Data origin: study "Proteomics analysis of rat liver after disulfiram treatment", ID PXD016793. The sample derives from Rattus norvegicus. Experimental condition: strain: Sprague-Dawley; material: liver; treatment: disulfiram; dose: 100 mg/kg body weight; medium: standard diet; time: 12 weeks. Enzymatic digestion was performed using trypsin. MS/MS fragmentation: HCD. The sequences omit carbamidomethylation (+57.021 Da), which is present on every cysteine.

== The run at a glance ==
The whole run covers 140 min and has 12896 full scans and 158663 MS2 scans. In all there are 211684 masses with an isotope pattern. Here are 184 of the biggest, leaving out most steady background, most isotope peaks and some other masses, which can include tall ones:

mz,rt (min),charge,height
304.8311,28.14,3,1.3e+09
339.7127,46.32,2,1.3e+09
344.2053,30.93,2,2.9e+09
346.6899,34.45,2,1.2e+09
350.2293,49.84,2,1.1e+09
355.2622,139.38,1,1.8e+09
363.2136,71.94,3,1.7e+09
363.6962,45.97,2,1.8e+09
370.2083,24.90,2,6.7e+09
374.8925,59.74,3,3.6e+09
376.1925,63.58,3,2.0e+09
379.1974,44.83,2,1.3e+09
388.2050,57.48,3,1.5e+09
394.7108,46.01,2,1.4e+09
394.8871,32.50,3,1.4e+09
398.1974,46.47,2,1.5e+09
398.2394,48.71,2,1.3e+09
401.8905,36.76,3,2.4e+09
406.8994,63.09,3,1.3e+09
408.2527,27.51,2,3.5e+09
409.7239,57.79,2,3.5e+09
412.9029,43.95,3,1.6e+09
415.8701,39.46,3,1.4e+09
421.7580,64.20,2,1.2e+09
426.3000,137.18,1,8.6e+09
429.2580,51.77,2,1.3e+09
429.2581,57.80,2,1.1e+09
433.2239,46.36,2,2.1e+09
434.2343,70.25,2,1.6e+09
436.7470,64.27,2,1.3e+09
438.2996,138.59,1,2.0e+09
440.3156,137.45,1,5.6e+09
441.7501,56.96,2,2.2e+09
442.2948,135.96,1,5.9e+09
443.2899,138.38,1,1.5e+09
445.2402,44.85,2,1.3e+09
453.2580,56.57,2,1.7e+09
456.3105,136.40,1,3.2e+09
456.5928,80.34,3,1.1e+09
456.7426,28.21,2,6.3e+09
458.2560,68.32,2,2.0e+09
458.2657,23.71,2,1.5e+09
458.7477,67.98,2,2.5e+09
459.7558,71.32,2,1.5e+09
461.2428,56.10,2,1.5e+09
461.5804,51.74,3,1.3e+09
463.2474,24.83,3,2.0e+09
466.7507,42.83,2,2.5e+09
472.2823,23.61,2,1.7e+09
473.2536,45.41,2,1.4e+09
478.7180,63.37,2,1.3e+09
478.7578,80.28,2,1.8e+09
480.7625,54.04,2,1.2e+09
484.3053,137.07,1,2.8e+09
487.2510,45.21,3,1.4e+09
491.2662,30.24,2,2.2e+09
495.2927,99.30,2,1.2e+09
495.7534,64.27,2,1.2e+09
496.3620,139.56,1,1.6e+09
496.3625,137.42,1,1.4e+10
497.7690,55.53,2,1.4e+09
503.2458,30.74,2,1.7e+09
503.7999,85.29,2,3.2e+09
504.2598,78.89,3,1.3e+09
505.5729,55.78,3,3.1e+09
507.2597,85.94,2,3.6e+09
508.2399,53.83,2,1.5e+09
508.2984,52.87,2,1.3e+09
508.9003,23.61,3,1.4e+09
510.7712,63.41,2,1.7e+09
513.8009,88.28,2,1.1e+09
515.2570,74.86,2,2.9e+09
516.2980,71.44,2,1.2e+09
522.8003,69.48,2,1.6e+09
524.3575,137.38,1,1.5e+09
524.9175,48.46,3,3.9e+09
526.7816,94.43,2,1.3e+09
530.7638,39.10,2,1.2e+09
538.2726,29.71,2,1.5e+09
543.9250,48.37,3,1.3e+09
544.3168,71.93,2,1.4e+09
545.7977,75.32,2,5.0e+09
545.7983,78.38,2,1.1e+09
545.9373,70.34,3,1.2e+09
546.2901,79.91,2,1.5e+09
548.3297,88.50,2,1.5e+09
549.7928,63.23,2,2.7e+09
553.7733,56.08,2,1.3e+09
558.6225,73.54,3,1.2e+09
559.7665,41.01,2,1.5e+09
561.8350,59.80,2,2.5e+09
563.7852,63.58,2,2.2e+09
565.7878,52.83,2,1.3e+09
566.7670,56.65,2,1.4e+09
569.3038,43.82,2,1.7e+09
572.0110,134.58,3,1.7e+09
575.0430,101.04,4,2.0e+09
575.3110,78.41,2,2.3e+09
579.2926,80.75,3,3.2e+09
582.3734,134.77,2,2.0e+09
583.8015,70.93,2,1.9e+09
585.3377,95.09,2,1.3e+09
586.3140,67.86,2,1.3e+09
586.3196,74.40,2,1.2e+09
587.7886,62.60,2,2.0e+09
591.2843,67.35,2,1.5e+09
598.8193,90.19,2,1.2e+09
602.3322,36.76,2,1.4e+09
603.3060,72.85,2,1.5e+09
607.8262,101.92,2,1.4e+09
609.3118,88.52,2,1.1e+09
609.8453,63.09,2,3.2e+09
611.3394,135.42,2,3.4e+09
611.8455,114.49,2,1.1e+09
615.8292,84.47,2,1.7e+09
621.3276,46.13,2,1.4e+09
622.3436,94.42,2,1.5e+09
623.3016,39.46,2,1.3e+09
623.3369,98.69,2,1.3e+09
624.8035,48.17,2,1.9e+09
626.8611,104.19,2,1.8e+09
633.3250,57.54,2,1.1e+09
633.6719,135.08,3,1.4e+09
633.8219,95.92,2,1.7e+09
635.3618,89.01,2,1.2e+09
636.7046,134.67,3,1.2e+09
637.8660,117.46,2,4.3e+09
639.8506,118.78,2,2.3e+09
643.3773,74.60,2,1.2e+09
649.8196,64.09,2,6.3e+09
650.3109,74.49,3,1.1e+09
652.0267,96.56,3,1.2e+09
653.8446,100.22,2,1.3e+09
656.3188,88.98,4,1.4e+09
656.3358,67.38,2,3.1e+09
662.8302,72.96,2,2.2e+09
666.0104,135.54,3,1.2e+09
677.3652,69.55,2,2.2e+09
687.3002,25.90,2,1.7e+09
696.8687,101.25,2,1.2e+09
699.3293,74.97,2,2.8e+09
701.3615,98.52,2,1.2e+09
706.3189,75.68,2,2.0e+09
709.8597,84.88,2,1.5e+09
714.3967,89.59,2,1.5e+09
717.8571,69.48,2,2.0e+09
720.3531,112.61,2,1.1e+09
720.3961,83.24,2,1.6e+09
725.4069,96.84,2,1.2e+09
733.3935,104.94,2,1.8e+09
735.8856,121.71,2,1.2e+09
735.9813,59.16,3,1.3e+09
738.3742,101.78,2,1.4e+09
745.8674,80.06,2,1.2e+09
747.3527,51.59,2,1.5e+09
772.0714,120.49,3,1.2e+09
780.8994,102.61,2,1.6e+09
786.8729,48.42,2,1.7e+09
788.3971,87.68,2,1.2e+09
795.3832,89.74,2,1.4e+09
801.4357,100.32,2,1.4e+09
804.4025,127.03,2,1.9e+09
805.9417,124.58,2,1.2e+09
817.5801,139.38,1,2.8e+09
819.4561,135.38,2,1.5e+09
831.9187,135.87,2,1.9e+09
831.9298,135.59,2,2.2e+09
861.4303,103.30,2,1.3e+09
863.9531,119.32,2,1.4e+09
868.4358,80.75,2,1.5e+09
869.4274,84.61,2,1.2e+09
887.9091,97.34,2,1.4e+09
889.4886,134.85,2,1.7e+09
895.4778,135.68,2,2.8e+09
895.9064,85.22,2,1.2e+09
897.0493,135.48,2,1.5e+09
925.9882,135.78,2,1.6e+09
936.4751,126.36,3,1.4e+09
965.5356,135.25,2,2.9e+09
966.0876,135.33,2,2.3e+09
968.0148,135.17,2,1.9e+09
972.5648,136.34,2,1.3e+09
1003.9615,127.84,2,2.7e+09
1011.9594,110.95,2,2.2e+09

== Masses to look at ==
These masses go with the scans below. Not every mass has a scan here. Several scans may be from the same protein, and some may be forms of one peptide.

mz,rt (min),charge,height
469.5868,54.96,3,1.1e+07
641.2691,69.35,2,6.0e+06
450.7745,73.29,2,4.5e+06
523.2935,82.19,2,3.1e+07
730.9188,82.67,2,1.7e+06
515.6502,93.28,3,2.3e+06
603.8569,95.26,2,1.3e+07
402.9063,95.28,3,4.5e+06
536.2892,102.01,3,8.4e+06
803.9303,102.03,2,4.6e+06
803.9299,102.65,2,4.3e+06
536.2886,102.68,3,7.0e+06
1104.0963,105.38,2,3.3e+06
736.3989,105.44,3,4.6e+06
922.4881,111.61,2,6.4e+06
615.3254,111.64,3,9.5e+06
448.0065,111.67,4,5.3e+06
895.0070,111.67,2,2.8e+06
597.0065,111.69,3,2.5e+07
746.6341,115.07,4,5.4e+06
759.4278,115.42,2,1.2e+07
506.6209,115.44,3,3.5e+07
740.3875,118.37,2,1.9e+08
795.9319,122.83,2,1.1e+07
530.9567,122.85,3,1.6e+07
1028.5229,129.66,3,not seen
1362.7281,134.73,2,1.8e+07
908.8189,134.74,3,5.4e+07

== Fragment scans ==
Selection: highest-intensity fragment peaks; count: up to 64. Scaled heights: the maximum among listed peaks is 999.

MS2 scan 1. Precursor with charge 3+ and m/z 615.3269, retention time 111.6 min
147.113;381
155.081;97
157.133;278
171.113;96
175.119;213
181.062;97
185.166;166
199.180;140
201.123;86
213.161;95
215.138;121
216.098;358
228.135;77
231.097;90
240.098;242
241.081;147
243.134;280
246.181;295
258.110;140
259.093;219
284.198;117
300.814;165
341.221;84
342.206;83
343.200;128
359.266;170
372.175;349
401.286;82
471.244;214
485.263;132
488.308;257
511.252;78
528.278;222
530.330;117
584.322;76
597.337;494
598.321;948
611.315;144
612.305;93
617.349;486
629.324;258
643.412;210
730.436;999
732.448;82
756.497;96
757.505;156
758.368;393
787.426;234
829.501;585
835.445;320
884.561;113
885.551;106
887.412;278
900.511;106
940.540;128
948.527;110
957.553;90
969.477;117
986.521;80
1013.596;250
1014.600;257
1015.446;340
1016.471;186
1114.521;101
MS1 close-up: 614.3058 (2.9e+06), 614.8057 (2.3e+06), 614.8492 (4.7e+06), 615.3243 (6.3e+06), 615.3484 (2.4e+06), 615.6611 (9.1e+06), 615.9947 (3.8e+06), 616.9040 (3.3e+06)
Matches: {"KDVNATEEQVLEEIVK": "99%"}
From: Acyl-CoA synthetase short-chain family member 3, mitochondrial (Acss3, A0A0G2K047)
Peak labels: y(1) 147.113; y(2) 246.181; y(3) 359.266; y(4) 488.308; y(5) 617.349; y(6) 730.436; y(7) 829.501; y(8) 957.553; b(3) 343.200; b(5) 528.278; b(6) 629.324; b(7) 758.368; b(8) 887.412; y(8)-NH3 940.540; b(5)-NH3 511.252; b(6)-H2O 611.315; b(6)-NH3 612.305; int. QVL 341.221; int. LEE 372.175; int. VLEE 471.244; int. LEEI 485.263

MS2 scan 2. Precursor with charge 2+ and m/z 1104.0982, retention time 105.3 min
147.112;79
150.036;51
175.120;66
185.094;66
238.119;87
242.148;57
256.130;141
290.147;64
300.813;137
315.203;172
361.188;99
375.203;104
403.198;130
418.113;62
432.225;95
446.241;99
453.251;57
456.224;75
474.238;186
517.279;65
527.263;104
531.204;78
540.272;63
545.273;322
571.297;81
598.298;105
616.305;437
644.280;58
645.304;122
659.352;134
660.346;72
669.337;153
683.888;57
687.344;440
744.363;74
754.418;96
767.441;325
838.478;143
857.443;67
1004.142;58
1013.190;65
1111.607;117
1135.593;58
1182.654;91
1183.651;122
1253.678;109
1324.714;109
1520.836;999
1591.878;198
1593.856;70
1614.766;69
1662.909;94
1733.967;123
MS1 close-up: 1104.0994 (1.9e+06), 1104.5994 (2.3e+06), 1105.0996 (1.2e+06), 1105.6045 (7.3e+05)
Matches: {"PSAFAAAAPVAAATTAAPAAAAAPAK": "99%"}
From: Large ribosomal subunit protein uL10 (Rplp0, P19945)
Peak labels: y(1) 147.112; y(3) 315.203; y(9) 767.441; y(10) 838.478; y(13) 1111.607; y(14) 1182.654; y(15) 1253.678; y(16) 1324.714; y(18) 1520.836; y(19) 1591.878; y(20) 1662.909; y(21) 1733.967; b(2) 185.094; b(3) 256.130; b(4) 403.198; b(5) 474.238; b(6) 545.273; b(7) 616.305; b(8) 687.344; b(3)-H2O 238.119; b(5)-H2O 456.224; b(6)-H2O 527.263; b(7)-H2O 598.298; b(8)-H2O 669.337; a(4) 375.203; a(5) 446.241; a(6) 517.279; a(8) 659.352; int. VAA 242.148; int. AFA 290.147; int. AFAA 361.188; y(14)+i 1183.651

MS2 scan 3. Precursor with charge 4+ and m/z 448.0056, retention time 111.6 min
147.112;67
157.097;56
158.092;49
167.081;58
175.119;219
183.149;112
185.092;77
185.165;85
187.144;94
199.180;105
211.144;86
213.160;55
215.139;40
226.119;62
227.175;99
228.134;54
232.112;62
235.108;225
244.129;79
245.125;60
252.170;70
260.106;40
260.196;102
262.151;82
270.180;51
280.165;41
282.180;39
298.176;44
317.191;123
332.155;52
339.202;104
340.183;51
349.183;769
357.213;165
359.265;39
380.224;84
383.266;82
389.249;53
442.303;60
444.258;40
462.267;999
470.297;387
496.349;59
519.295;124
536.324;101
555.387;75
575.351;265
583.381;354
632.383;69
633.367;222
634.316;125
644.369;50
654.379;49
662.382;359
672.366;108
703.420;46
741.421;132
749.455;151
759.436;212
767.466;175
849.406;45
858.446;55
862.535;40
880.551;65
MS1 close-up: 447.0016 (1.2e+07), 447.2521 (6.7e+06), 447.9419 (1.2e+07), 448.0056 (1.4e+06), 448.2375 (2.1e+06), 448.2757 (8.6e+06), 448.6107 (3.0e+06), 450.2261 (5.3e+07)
Matches: {"EDPLKGHVPLALCVLK": "90%"}
From: Acyl-CoA synthetase short-chain family member 3, mitochondrial (Acss3, A0A0G2K047)
Peak labels: y(1) 147.112; y(2) 260.196; y(3) 359.265; y(4) 519.295; y(5) 632.383; y(6) 703.420; y(10)^2 575.351; b(8)-H2O 858.446
Another precursor seems to contribute: DKLILPSIISSR (3+), giving y(1) 175.119; b(2) 244.129; y(2) 262.151; y(3) 349.183; b(3) 357.213; y(4) 462.267; b(4) 470.297; b(5) 583.381; y(6) 662.382; y(7) 759.436; b(7) 767.466; b(8) 880.551

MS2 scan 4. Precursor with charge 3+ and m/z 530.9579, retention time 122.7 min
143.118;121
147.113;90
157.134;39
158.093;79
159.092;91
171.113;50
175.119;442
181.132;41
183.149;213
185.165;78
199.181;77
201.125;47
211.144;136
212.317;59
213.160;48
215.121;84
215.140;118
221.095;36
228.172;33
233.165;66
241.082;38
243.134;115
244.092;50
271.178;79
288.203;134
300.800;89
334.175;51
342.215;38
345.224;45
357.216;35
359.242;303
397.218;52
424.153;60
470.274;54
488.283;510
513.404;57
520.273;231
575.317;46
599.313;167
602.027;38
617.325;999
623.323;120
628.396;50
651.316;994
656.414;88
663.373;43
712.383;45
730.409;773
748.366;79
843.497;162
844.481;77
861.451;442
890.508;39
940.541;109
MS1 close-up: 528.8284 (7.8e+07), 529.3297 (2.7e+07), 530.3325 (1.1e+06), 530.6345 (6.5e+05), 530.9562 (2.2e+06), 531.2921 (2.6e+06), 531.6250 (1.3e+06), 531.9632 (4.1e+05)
Matches: {"KVEYMPLLEEALR": "99%"}
From: Acyl-CoA synthetase short-chain family member 3, mitochondrial (Acss3, A0A0G2K047)
Peak labels: y(1) 175.119; y(2) 288.203; y(3) 359.242; y(4) 488.283; y(5) 617.325; y(6) 730.409; y(7) 843.497; y(8) 940.541; b(2) 228.172; b(3) 357.216; b(4) 520.273; b(5) 651.316; b(6) 748.366; b(7) 861.451; y(1)-NH3 158.093; y(2)-NH3 271.178; y(3)-NH3 342.215; y(4)-H2O 470.274; y(5)-H2O 599.313; b(2)-NH3 211.144; a(5) 623.323; int. LE-CO 215.140; int. LE 243.134; int. EYM 424.153

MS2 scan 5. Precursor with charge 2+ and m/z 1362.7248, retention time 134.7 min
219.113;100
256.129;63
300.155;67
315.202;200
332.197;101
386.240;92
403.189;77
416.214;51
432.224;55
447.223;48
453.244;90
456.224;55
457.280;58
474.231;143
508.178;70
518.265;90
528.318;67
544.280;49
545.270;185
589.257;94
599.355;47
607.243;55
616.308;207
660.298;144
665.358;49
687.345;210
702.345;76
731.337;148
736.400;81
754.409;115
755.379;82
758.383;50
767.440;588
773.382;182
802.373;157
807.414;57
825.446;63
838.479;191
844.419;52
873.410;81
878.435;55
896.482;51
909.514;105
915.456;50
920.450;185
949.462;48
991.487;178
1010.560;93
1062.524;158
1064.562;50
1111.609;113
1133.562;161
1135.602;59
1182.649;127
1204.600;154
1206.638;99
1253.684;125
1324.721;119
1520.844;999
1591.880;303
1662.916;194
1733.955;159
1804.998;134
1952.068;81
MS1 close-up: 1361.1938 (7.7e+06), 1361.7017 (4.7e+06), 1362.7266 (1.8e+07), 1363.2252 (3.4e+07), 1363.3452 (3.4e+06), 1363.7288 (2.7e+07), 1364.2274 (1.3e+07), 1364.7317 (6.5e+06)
Against scan 2, the neutral mass is about 517.25 Da heavier. Shared peaks include scan 2's y(13), y(14), y(15), y(16), y(18), y(19), y(20) and y(21). Moved by the same mass: that scan's b(2) to 702.345 (b(7) here), b(3) to 773.382 (b(8) here), b(4) to 920.450 (b(9) here), b(5) to 991.487 (b(10) here), b(6) to 1062.524 (b(11) here).
Matches: {"AFLADPSAFAAAAPVAAATTAAPAAAAAPAK": "99%"}
From: Large ribosomal subunit protein uL10 (Rplp0, P19945)
Peak labels: y(3) 315.202; y(4) 386.240; y(5) 457.280; y(6) 528.318; y(7) 599.355; y(9) 767.440; y(10) 838.479; y(11) 909.514; y(12) 1010.560; y(13) 1111.609; y(14) 1182.649; y(15) 1253.684; y(16) 1324.721; y(18) 1520.844; y(19) 1591.880; y(20) 1662.916; y(21) 1733.955; y(22) 1804.998; y(23) 1952.068; b(2) 219.113; b(3) 332.197; b(5) 518.265; b(7) 702.345; b(8) 773.382; b(9) 920.450; b(10) 991.487; b(11) 1062.524; b(12) 1133.562; b(13) 1204.600; b(8)-H2O 755.379; int. PSA 256.129; int. LAD 300.155; int. FLAD 447.223; int. PAAAAA 453.244; int. PSAFA 474.231; int. PSAFAA 545.270

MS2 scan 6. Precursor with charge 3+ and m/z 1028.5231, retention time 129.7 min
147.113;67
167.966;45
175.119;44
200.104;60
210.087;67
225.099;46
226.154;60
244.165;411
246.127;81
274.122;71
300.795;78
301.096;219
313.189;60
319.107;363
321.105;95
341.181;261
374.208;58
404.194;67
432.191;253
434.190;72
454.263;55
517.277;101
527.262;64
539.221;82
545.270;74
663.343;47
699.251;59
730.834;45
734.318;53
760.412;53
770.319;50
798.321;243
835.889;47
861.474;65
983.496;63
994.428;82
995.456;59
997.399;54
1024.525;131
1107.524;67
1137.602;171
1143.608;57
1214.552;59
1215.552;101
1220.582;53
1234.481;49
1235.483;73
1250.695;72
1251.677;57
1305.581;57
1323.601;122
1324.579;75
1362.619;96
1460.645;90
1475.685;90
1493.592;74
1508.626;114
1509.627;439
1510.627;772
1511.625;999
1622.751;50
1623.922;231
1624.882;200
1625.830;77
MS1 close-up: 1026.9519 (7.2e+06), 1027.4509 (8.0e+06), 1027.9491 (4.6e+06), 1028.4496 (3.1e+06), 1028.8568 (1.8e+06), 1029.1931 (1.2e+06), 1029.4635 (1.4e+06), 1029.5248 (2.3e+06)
Matches: {"AQSHDCVPVLSEHPLYILYTSGTTGLPK": "99%"}
From: Acyl-CoA synthetase short-chain family member 3, mitochondrial (Acss3, A0A0G2K047)
Peak labels: y(1) 147.113; y(2) 244.165; y(8) 760.412; y(9) 861.474; y(10) 1024.525; y(11) 1137.602; y(12) 1250.695; y(15) 1623.922; y(21)^2 1143.608; b(2) 200.104; b(5) 539.221; b(6) 699.251; b(7) 798.321; b(9) 994.428; b(10) 1107.524; b(12) 1323.601; b(13) 1460.645; b(13)^2 730.834; b(15)^2 835.889; y(2)-H2O 226.154; b(10)-H2O^2 545.270; b(12)-H2O 1305.581; a(7) 770.319; int. PLY 374.208; int. PVLSEH 663.343
Another precursor seems to contribute: GTCILPSVNDMMDDIDEK (2+), giving b(3) 319.107; b(4) 432.191; y(6) 734.318; y(13) 1508.626

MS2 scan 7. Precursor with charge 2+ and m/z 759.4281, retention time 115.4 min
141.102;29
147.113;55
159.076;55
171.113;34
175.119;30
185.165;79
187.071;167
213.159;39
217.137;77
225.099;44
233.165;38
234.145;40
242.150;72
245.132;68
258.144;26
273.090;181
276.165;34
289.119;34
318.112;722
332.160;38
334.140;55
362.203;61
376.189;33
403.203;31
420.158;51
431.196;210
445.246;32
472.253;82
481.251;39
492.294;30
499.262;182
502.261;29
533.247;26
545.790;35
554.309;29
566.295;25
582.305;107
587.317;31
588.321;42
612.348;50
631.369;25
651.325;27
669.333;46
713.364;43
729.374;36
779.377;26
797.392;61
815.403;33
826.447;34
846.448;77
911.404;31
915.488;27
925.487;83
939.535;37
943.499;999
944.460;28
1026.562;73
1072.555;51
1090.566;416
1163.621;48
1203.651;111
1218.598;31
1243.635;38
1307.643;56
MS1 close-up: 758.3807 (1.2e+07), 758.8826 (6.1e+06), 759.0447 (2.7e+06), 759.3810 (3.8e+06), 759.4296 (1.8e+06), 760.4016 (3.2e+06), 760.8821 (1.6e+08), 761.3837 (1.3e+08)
Matches: {"IGAIHSLIFGGFASK": "90%"}
From: Acyl-CoA synthetase short-chain family member 3, mitochondrial (Acss3, A0A0G2K047)
Peak labels: y(1) 147.113; y(2) 234.145; y(6) 566.295; y(7) 713.364; y(8) 826.447; y(9) 939.535; y(10) 1026.562; y(11) 1163.621; b(2) 171.113; b(3) 242.150; b(5) 492.294

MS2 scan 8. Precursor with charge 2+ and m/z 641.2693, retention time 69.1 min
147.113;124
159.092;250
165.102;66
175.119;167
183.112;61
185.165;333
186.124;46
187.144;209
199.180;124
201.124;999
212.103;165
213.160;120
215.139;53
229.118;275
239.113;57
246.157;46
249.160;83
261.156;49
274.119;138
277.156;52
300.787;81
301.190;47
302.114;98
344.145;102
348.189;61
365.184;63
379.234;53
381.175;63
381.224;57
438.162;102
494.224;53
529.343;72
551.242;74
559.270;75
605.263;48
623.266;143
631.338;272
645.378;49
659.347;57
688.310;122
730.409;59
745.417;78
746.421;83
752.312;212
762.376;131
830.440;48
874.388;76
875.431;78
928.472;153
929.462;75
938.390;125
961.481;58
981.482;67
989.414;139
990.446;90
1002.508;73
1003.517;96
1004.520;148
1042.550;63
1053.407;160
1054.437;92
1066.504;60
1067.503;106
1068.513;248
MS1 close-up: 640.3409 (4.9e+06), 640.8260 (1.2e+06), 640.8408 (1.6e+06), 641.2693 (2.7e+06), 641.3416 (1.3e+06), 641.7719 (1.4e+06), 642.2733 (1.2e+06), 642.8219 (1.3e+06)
Matches: {"DLDWEEEM(+15.99)AK": "99%"}
From: Acyl-CoA synthetase short-chain family member 3, mitochondrial (Acss3, A0A0G2K047)
Peak labels: y(1) 147.113; y(3) 365.184; y(4) 494.224; y(5) 623.266; y(6) 752.312; y(7) 938.390; y(8) 1053.407; b(2) 229.118; b(3) 344.145; y(5)-CH4SO 559.270; y(5)-H2O 605.263; y(6)-CH4SO 688.310; y(7)-CH4SO 874.388; y(8)-CH4SO 989.414; a(2) 201.124; immonium W 159.092

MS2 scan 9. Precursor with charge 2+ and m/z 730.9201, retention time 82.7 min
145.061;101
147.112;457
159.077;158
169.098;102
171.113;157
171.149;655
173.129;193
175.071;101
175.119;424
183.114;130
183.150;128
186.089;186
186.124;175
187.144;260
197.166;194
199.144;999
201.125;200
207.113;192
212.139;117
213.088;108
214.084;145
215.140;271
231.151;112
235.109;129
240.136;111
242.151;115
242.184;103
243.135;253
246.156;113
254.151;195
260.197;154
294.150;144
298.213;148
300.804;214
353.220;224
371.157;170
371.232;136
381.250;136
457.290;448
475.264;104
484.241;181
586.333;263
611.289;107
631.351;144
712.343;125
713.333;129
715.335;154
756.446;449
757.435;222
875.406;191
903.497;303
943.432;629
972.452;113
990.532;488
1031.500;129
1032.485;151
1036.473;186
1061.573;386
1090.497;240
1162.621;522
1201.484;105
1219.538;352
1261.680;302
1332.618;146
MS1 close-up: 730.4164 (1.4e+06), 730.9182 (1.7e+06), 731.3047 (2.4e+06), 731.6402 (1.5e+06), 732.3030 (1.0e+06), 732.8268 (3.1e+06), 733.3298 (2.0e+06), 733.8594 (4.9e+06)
Matches: {"VVVTASFGIEPGRK selected as M+1": "99%"}
From: Acyl-CoA synthetase short-chain family member 3, mitochondrial (Acss3, A0A0G2K047)
Peak labels: y(1) 147.112; y(4) 457.290; y(5) 586.333; y(7) 756.446; y(8) 903.497; y(9) 990.532; y(10) 1061.573; y(11) 1162.621; y(12) 1261.680; y(12)^2 631.351; b(2) 199.144; b(3) 298.213; b(4)-H2O 381.250; a(2) 171.149; int. VVTA 371.232

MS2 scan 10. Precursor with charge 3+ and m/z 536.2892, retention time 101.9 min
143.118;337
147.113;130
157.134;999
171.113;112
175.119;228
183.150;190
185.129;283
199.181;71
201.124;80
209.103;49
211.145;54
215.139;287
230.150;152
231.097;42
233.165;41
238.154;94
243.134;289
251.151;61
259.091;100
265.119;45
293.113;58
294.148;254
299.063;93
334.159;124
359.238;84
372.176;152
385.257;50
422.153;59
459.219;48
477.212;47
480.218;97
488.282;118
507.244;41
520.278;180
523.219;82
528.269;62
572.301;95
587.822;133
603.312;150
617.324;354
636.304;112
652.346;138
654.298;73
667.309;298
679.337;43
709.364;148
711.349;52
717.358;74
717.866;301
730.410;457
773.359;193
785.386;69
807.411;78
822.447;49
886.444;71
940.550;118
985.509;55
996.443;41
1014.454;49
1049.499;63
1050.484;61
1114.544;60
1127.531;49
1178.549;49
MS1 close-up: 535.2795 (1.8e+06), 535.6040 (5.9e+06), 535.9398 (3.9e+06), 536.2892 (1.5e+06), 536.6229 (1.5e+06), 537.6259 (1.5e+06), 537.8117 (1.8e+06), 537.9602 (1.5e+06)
Against scan 4, the neutral mass is about 15.99 Da heavier. The peaks in common include scan 4's b(4), y(1), y(3), y(4), y(5), y(6) and y(8). Shifted by that mass: scan 4's b(5) to 667.309.
Matches: {"KVEYM(+15.99)PLLEEALR": "99%"}
From: Acyl-CoA synthetase short-chain family member 3, mitochondrial (Acss3, A0A0G2K047)
Peak labels: y(1) 175.119; y(3) 359.238; y(4) 488.282; y(5) 617.324; y(6) 730.410; y(8) 940.550; b(4) 520.278; b(5) 667.309; b(5)^2 334.159; b(2)-NH3 211.145; b(5)-CH4SO 603.312; int. LEE 372.176

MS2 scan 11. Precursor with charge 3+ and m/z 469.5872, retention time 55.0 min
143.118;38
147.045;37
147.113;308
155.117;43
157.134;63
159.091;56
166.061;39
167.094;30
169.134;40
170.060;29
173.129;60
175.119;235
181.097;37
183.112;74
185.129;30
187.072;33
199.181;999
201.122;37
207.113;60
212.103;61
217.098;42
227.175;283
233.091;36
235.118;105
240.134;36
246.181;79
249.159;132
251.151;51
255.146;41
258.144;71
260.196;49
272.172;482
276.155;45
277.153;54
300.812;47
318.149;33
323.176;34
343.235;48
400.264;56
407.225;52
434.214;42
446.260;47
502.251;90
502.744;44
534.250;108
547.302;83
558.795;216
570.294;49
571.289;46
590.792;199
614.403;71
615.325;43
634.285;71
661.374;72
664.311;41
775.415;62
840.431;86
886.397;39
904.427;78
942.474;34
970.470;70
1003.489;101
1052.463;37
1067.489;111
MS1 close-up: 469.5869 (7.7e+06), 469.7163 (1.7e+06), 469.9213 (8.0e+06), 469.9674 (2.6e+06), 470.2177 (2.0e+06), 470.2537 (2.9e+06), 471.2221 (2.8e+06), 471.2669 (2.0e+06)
Matches: {"LLIYNRPNM(+15.99)EK": "99%"}
From: Acyl-CoA synthetase short-chain family member 3, mitochondrial (Acss3, A0A0G2K047)
Peak labels: y(1) 147.113; y(2) 276.155; y(5) 634.285; y(7) 904.427; y(8) 1067.489; y(8)^2 534.250; y(9)^2 590.792; b(2) 227.175; y(2)-H2O 258.144; y(7)-CH4SO 840.431; y(8)-CH4SO 1003.489; y(8)-CH4SO^2 502.251; y(9)-CH4SO^2 558.795; a(2) 199.181; int. YNR 434.214; int. IYNR 547.302

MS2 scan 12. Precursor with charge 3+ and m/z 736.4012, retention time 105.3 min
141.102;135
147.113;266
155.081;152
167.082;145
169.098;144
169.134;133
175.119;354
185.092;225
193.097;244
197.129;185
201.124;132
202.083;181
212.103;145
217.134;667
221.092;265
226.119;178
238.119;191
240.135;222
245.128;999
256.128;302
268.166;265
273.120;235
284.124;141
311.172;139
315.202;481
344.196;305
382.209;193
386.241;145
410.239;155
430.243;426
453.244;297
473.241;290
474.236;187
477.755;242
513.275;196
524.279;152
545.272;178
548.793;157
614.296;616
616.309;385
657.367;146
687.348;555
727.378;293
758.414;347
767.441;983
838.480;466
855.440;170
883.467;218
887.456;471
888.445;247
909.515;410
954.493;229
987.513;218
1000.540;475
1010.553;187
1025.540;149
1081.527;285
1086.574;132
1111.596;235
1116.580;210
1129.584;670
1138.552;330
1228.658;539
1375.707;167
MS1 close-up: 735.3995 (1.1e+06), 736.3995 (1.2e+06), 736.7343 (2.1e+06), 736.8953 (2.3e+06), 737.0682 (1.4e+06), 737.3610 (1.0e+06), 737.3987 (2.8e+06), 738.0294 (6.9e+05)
Same neutral mass as scan 2, in a different charge state and at about the same time. Shared peaks include scan 2's b(5), b(6), b(7), b(8), y(1), y(3), y(9) and y(10).
Matches: {"PSAFAAAAPVAAATTAAPAAAAAPAK": "99%"}
From: Large ribosomal subunit protein uL10 (Rplp0, P19945)
Peak labels: y(1) 147.113; y(3) 315.202; y(4) 386.241; y(9) 767.441; y(10) 838.480; y(11) 909.515; y(12) 1010.553; b(2) 185.092; b(3) 256.128; b(5) 474.236; b(6) 545.272; b(7) 616.309; b(8) 687.348; b(10) 883.467; b(12) 1025.540; y(2)-NH3 201.124; b(2)-H2O 167.082; b(3)-H2O 238.119; int. AAP 240.135; int. APV 268.166; int. AAAP 311.172; int. PAAAA 382.209; int. PVAAA 410.239; int. PAAAAA 453.244

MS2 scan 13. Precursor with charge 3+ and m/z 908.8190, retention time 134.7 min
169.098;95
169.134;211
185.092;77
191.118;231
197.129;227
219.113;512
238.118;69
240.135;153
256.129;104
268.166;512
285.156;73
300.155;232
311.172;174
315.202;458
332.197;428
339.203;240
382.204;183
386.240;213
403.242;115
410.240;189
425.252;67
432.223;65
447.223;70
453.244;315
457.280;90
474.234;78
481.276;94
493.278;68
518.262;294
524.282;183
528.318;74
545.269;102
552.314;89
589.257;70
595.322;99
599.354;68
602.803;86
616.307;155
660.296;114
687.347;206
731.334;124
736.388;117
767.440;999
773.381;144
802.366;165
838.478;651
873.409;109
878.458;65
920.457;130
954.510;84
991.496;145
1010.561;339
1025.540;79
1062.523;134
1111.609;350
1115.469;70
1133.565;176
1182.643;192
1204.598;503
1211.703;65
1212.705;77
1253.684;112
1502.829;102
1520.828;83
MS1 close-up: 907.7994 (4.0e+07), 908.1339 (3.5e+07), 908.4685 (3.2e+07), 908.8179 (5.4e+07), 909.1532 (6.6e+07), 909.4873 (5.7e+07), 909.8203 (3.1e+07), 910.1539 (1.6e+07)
The same neutral mass as scan 5, at another charge and at about the same time. The peaks in common include scan 5's y(7), y(9), y(10), y(12), y(13), y(14), y(15) and y(18).
Matches: {"AFLADPSAFAAAAPVAAATTAAPAAAAAPAK": "99%"}
From: Large ribosomal subunit protein uL10 (Rplp0, P19945)
Peak labels: y(3) 315.202; y(4) 386.240; y(5) 457.280; y(6) 528.318; y(7) 599.354; y(9) 767.440; y(10) 838.478; y(12) 1010.561; y(13) 1111.609; y(14) 1182.643; y(15) 1253.684; y(18) 1520.828; b(2) 219.113; b(3) 332.197; b(5) 518.262; b(8) 773.381; b(9) 920.457; b(10) 991.496; b(11) 1062.523; b(12) 1133.565; b(13) 1204.598; y(18)-H2O 1502.829; a(2) 191.118; int. AP 169.098; int. PV-CO 169.134; int. PS 185.092; int. PV 197.129; int. PSA-H2O 238.118; int. AAP 240.135; int. PSA 256.129; int. APV 268.166; int. AAAA 285.156; int. LAD 300.155; int. AAAP 311.172; int. AAPV 339.203; int. PVAAA 410.240; int. FLAD 447.223; int. PAAAAA 453.244; int. PSAFA 474.234; int. PSAFAA 545.269

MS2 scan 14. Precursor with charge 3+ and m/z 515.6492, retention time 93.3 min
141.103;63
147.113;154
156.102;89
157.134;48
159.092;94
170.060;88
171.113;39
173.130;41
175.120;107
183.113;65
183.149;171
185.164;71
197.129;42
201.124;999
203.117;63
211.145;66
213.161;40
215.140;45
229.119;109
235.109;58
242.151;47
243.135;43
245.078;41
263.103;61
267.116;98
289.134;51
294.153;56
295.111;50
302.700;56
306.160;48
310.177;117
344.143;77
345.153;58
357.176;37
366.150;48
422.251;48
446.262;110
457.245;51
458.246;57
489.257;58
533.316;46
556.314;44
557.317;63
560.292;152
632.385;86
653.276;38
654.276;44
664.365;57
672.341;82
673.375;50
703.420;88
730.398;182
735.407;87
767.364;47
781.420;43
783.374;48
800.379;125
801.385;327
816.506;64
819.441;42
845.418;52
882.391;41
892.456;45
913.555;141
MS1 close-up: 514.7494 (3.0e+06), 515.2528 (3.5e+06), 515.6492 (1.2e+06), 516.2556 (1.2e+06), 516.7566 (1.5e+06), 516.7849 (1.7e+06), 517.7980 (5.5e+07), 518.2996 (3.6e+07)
Matches: {"PLKGHVPLALCVLK": "90%"}
From: Acyl-CoA synthetase short-chain family member 3, mitochondrial (Acss3, A0A0G2K047)
Peak labels: y(1) 147.113; y(6) 703.420; y(7) 816.506; b(2) 211.145; b(5) 533.316; b(6) 632.385; b(9) 913.555; a(2) 183.149

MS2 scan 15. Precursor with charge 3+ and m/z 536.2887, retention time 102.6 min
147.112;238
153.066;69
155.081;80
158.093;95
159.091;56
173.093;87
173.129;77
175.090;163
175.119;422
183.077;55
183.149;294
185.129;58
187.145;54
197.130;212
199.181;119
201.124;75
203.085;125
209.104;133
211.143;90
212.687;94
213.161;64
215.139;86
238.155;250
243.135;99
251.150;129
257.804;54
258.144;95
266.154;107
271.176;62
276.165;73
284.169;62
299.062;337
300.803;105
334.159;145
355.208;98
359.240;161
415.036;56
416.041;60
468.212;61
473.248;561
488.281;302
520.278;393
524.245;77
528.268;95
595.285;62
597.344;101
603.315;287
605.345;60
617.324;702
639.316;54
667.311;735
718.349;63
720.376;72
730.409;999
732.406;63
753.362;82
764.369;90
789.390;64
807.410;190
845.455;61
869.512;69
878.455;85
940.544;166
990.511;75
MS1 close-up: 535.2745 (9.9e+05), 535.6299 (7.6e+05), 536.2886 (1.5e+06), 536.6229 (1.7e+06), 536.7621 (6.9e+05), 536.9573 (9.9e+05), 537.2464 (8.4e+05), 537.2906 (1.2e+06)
The same precursor as scan 10. The peaks in common include scan 10's b(5), b(5)^2, y(1), y(3), y(4), y(5), y(6) and y(8).
Matches: {"KVEYM(+15.99)PLLEEALR": "99%"}
From: Acyl-CoA synthetase short-chain family member 3, mitochondrial (Acss3, A0A0G2K047)
Peak labels: y(1) 175.119; y(3) 359.240; y(4) 488.281; y(5) 617.324; y(6) 730.409; y(8) 940.544; b(4) 520.278; b(5) 667.311; b(5)^2 334.159; b(6) 764.369; y(1)-NH3 158.093; y(2)-NH3 271.176; b(2)-NH3 211.143; b(5)-CH4SO 603.315; a(5) 639.316; int. AL 185.129; int. LE-CO 215.139; int. LE 243.135

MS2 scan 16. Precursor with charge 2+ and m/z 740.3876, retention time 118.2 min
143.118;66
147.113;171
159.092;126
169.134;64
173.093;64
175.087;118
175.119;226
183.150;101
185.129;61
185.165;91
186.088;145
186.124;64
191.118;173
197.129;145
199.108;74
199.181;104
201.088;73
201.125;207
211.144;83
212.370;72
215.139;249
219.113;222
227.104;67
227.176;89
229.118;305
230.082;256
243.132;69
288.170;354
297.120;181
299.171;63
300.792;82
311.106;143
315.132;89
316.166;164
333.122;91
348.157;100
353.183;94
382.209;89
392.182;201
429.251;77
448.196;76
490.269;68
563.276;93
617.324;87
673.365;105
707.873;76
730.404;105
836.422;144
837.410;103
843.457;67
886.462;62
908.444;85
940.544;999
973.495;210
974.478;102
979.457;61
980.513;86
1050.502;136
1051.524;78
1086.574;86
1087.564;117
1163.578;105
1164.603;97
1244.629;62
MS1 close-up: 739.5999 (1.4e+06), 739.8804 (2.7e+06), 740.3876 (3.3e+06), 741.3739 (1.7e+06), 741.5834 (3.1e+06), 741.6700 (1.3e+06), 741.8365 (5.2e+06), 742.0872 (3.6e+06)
Matches: {"VEYM(+15.99)PLLEEALR selected as M+1": "99%"}
From: Acyl-CoA synthetase short-chain family member 3, mitochondrial (Acss3, A0A0G2K047)
Peak labels: y(1) 175.119; y(5) 617.324; y(6) 730.404; y(8) 940.544; y(9) 1087.564; b(2) 229.118; b(3) 392.182; a(2) 201.125

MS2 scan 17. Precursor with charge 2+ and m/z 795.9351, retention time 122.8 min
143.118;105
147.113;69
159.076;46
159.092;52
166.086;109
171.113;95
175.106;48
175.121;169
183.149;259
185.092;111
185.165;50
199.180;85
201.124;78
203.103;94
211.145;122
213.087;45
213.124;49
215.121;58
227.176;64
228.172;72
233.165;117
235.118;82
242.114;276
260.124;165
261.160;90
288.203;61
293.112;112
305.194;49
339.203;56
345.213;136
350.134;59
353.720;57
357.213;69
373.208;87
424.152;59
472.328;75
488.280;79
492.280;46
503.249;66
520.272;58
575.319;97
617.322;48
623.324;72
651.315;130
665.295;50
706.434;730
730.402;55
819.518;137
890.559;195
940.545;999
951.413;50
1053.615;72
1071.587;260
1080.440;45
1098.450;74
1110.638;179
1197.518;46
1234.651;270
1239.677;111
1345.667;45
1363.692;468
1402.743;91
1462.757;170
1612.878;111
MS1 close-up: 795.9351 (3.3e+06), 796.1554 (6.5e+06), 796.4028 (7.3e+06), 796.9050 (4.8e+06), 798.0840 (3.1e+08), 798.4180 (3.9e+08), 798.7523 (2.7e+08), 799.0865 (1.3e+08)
Same neutral mass as scan 4, in a different charge state and at about the same time. Shared peaks include scan 4's b(4), b(5), y(1), y(2), y(4), y(5), y(6) and y(8).
Matches: {"KVEYMPLLEEALR": "99%"}
From: Acyl-CoA synthetase short-chain family member 3, mitochondrial (Acss3, A0A0G2K047)
Peak labels: y(1) 175.121; y(2) 288.203; y(4) 488.280; y(5) 617.322; y(6) 730.402; y(8) 940.545; y(9) 1071.587; y(10) 1234.651; y(11) 1363.692; y(12) 1462.757; b(2) 228.172; b(3) 357.213; b(4) 520.272; b(5) 651.315; y(11)-H2O 1345.667; b(2)-NH3 211.145; b(3)-H2O 339.203; b(4)-NH3 503.249; a(4) 492.280; a(5) 623.324; int. EYM 424.152

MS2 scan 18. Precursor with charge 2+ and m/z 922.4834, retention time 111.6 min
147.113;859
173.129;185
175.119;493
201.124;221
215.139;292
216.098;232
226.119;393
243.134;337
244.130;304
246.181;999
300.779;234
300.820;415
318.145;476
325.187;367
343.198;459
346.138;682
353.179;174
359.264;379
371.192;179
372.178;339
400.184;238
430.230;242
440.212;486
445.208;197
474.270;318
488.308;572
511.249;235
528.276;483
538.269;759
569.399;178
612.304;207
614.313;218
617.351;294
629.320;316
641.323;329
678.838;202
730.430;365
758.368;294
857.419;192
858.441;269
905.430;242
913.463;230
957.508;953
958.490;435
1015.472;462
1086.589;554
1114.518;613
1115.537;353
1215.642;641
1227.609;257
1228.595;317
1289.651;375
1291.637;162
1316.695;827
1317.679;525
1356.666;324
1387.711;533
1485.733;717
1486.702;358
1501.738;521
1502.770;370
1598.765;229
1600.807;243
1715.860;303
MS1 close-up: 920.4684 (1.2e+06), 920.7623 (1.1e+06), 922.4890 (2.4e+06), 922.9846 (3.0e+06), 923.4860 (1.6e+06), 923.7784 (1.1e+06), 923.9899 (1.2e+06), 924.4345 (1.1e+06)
The same neutral mass as scan 1, at another charge and at about the same time. The peaks in common include that scan's b(6), b(7), y(1), y(2), y(3), y(4), y(5) and y(6).
Matches: {"KDVNATEEQVLEEIVK": "99%"}
From: Acyl-CoA synthetase short-chain family member 3, mitochondrial (Acss3, A0A0G2K047)
Peak labels: y(1) 147.113; y(2) 246.181; y(3) 359.264; y(4) 488.308; y(5) 617.351; y(6) 730.430; y(9) 1086.589; y(10) 1215.642; y(11) 1316.695; y(12) 1387.711; y(15) 1715.860; y(15)^2 858.441; b(2) 244.130; b(3) 343.198; b(5) 528.276; b(6) 629.320; b(7) 758.368; b(9) 1015.472; b(10) 1114.518; b(11) 1227.609; b(11)^2 614.313; b(12) 1356.666; b(12)^2 678.838; b(13) 1485.733; b(14) 1598.765; b(2)-H2O 226.119; b(3)-H2O 325.187; b(4)-NH3 440.212; b(5)-NH3 511.249; b(6)-NH3 612.304; parent-H2O^2 913.463; int. LE-CO 215.139; int. LE 243.134; int. LEE 372.178; int. DVNA 400.184

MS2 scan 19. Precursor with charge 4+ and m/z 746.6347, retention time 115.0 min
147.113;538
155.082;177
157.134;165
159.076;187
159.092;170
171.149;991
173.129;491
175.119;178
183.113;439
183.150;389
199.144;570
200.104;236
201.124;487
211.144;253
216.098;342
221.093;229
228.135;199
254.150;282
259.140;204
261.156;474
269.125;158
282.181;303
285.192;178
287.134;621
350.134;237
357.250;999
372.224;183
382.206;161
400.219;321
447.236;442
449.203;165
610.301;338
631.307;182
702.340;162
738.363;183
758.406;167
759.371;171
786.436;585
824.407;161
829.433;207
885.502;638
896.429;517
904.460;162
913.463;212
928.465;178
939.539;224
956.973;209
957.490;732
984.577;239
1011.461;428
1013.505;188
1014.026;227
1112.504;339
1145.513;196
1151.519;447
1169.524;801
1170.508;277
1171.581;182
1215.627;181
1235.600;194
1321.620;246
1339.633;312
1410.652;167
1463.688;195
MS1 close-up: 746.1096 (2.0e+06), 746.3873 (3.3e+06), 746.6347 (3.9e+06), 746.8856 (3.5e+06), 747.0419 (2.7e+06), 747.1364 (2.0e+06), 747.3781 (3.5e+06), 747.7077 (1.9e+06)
Matches: {"ISAGAIEESVLSHGTVTDCAVVGKEDPLK selected as M+1": "90%"}
From: Acyl-CoA synthetase short-chain family member 3, mitochondrial (Acss3, A0A0G2K047)
Peak labels: y(1) 147.113; y(3) 357.250; y(7) 786.436; y(8) 885.502; y(9) 984.577; y(11) 1215.627; y(17)^2 913.463; y(18)^2 956.973; y(19)^2 1013.505; y(23)^2 1235.600; y(26)^3 904.460; b(2) 201.124; b(5) 400.219; b(10) 957.490; b(2)-H2O 183.113; b(3)-H2O 254.150; b(5)-H2O 382.206; a(2) 173.129; a(5) 372.224; int. AGA 200.104; int. SAG 216.098; int. VGK 285.192; int. SAGA 287.134

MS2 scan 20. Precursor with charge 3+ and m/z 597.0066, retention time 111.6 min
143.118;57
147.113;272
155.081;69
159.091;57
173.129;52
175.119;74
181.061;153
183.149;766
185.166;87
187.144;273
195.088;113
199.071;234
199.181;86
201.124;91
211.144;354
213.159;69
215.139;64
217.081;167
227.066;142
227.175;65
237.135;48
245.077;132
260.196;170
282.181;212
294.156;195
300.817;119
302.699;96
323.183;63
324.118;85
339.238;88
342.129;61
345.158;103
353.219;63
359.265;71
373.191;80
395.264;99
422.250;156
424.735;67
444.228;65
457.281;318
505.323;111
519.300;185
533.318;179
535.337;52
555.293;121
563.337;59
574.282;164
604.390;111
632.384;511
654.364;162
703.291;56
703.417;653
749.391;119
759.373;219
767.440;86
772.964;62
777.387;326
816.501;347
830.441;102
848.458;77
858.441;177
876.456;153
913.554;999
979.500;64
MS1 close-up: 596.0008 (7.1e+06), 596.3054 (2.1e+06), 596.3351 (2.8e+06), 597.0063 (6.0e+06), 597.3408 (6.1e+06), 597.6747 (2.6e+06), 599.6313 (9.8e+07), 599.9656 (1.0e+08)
The same neutral mass as scan 3, in a different charge state and at about the same time. The peaks in common include scan 3's y(1), y(2), y(3), y(4), y(5) and y(6).
Matches: {"EDPLKGHVPLALCVLK": "99%"}
From: Acyl-CoA synthetase short-chain family member 3, mitochondrial (Acss3, A0A0G2K047)
Peak labels: y(1) 147.113; y(2) 260.196; y(3) 359.265; y(4) 519.300; y(5) 632.384; y(6) 703.417; y(7) 816.501; y(8) 913.554; y(8)^2 457.281; y(14)^2 772.964; b(2) 245.077; b(3) 342.129; b(7) 777.387; b(8) 876.456; b(2)-H2O 227.066; b(3)-H2O 324.118; b(7)-H2O 759.373; b(8)-H2O 858.441; a(2) 217.081; a(7) 749.391; a(8) 848.458; int. PL-CO 183.149; int. VL-CO 185.166; int. GH 195.088; int. PL 211.144; int. VL 213.159; int. HV 237.135; int. PLA 282.181; int. GHV 294.156; int. KGH 323.183; int. PLK 339.238; int. ALC 345.158; int. LCV 373.191; int. PLAL 395.264; int. KGHV 422.250; int. ALCV 444.228; int. PLKGH 533.318; int. PLALC 555.293; int. PLALCV 654.364

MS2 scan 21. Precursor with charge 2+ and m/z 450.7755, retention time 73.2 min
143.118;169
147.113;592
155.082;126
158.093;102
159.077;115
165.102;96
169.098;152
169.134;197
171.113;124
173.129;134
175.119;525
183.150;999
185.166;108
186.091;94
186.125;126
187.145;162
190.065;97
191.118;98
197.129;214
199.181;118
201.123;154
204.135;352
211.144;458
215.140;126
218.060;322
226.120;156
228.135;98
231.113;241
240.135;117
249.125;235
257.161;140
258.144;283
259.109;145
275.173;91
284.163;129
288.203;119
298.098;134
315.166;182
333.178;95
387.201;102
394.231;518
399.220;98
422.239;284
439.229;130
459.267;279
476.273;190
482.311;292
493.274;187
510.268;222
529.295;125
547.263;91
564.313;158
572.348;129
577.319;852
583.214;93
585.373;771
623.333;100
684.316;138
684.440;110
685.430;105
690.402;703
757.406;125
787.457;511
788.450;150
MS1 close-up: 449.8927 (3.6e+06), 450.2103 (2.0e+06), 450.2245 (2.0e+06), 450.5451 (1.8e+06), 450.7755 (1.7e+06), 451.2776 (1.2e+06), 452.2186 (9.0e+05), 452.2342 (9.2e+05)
Matches: {"LPITSLEK": "99%"}
From: Complement C1s subcomponent (C1s, Q6P6T1)
Peak labels: y(1) 147.113; y(4) 476.273; y(5) 577.319; y(6) 690.402; y(7) 787.457; y(7)^2 394.231; b(2) 211.144; y(2)-H2O 258.144; a(2) 183.150; int. PITS 399.220

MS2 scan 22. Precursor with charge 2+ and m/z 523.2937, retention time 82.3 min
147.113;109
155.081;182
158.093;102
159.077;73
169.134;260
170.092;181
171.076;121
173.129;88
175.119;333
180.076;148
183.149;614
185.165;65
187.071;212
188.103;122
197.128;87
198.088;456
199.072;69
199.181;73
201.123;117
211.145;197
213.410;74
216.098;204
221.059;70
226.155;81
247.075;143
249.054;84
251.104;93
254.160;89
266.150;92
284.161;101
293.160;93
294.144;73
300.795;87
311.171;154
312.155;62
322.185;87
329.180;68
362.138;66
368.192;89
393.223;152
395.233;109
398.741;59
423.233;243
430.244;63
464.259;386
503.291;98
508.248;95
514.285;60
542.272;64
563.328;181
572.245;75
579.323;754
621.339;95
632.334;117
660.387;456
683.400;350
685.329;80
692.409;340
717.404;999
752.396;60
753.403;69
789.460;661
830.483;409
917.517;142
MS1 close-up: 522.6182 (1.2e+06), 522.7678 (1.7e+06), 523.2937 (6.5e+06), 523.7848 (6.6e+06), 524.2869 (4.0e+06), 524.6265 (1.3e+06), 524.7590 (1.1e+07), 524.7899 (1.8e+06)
Matches: {"QSIGPVAAFR": "99%"}
From: Acyl-CoA synthetase short-chain family member 3, mitochondrial (Acss3, A0A0G2K047)
Peak labels: y(1) 175.119; y(2) 322.185; y(3) 393.223; y(4) 464.259; y(5) 563.328; y(6) 660.387; y(7) 717.404; y(8) 830.483; y(9) 917.517; b(2) 216.098; b(3) 329.180; y(1)-NH3 158.093; b(2)-H2O 198.088; b(2)-NH3 199.072; b(3)-H2O 311.171; b(3)-NH3 312.155; b(4)-H2O 368.192; a(2) 188.103; parent-H2O^2 514.285

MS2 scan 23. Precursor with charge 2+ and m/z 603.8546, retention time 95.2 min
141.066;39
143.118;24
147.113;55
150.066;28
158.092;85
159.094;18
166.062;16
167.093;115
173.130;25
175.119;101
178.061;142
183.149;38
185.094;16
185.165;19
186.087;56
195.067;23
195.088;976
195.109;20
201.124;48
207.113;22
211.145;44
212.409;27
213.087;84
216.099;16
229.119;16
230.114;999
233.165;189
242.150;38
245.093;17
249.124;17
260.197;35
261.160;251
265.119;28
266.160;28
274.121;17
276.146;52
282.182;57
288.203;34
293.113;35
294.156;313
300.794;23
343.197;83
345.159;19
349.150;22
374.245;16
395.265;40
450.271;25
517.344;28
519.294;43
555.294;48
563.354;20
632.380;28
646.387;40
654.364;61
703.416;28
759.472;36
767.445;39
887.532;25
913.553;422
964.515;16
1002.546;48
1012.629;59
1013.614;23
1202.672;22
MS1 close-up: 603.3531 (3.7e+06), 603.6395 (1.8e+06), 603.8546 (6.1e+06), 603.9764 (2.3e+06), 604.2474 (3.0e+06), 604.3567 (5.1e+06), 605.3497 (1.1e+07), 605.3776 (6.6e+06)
Against scan 14, the neutral mass is about 338.23 Da lighter. Shared peaks include that scan's y(1) and y(6). Moved by the same mass: scan 14's b(5) to 195.088 (b(2) here), b(6) to 294.156 (b(3) here).
Matches: {"GHVPLALCVLK": "99%"}
From: Acyl-CoA synthetase short-chain family member 3, mitochondrial (Acss3, A0A0G2K047)
Peak labels: y(1) 147.113; y(2) 260.197; y(4) 519.294; y(5) 632.380; y(6) 703.416; y(8) 913.553; y(9) 1012.629; b(2) 195.088; b(3) 294.156; b(3)-H2O 276.146; a(2) 167.093; a(3) 266.160; int. PL-CO 183.149; int. PL 211.145; int. LC 274.121; int. PLA 282.182; int. ALC 345.159; int. PLAL 395.265; int. PLALC 555.294; int. PLALCV 654.364

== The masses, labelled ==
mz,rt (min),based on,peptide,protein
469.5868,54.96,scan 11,LLIYNRPNM(+15.99)EK,Acss3
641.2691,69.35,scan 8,DLDWEEEM(+15.99)AK,Acss3
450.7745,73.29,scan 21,LPITSLEK,C1s
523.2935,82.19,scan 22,QSIGPVAAFR,Acss3
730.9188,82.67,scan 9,VVVTASFGIEPGRK selected as M+1,Acss3
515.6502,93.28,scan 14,PLKGHVPLALCVLK,Acss3
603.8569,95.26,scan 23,GHVPLALCVLK,Acss3
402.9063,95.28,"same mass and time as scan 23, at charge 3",GHVPLALCVLK,Acss3
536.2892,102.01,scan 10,KVEYM(+15.99)PLLEEALR,Acss3
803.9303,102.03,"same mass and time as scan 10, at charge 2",KVEYM(+15.99)PLLEEALR,Acss3
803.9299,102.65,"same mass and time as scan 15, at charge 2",KVEYM(+15.99)PLLEEALR,Acss3
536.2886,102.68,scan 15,KVEYM(+15.99)PLLEEALR,Acss3
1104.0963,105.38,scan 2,PSAFAAAAPVAAATTAAPAAAAAPAK,Rplp0
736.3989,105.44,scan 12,PSAFAAAAPVAAATTAAPAAAAAPAK,Rplp0
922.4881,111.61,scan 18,KDVNATEEQVLEEIVK,Acss3
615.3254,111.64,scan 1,KDVNATEEQVLEEIVK,Acss3
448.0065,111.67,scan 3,EDPLKGHVPLALCVLK,Acss3
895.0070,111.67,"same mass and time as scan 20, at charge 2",EDPLKGHVPLALCVLK,Acss3
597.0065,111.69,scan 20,EDPLKGHVPLALCVLK,Acss3
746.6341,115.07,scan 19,ISAGAIEESVLSHGTVTDCAVVGKEDPLK selected as M+1,Acss3
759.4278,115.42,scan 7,IGAIHSLIFGGFASK,Acss3
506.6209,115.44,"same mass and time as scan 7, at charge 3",IGAIHSLIFGGFASK,Acss3
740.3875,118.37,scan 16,VEYM(+15.99)PLLEEALR selected as M+1,Acss3
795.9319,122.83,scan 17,KVEYMPLLEEALR,Acss3
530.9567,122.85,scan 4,KVEYMPLLEEALR,Acss3
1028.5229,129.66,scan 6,AQSHDCVPVLSEHPLYILYTSGTTGLPK,Acss3
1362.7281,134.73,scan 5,AFLADPSAFAAAAPVAAATTAAPAAAAAPAK,Rplp0
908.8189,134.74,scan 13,AFLADPSAFAAAAPVAAATTAAPAAAAAPAK,Rplp0

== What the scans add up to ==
- Scans 1, 3, 4, 6, 7, 8, 9, 10, 11, 14, 15, 16, 17, 18, 19, 20, 22 and 23: 13 peptides of Acyl-CoA synthetase short-chain family member 3, mitochondrial (Acss3, A0A0G2K047). These scans cover residues 187-201, 214-239, 248-258, 266-303, 562-617 and 621-630 of its 683 residues.
- Scans 2, 5, 12 and 13: 2 peptides of Large ribosomal subunit protein uL10 (Rplp0, P19945). These scans cover residues 267-297 of its 317 residues.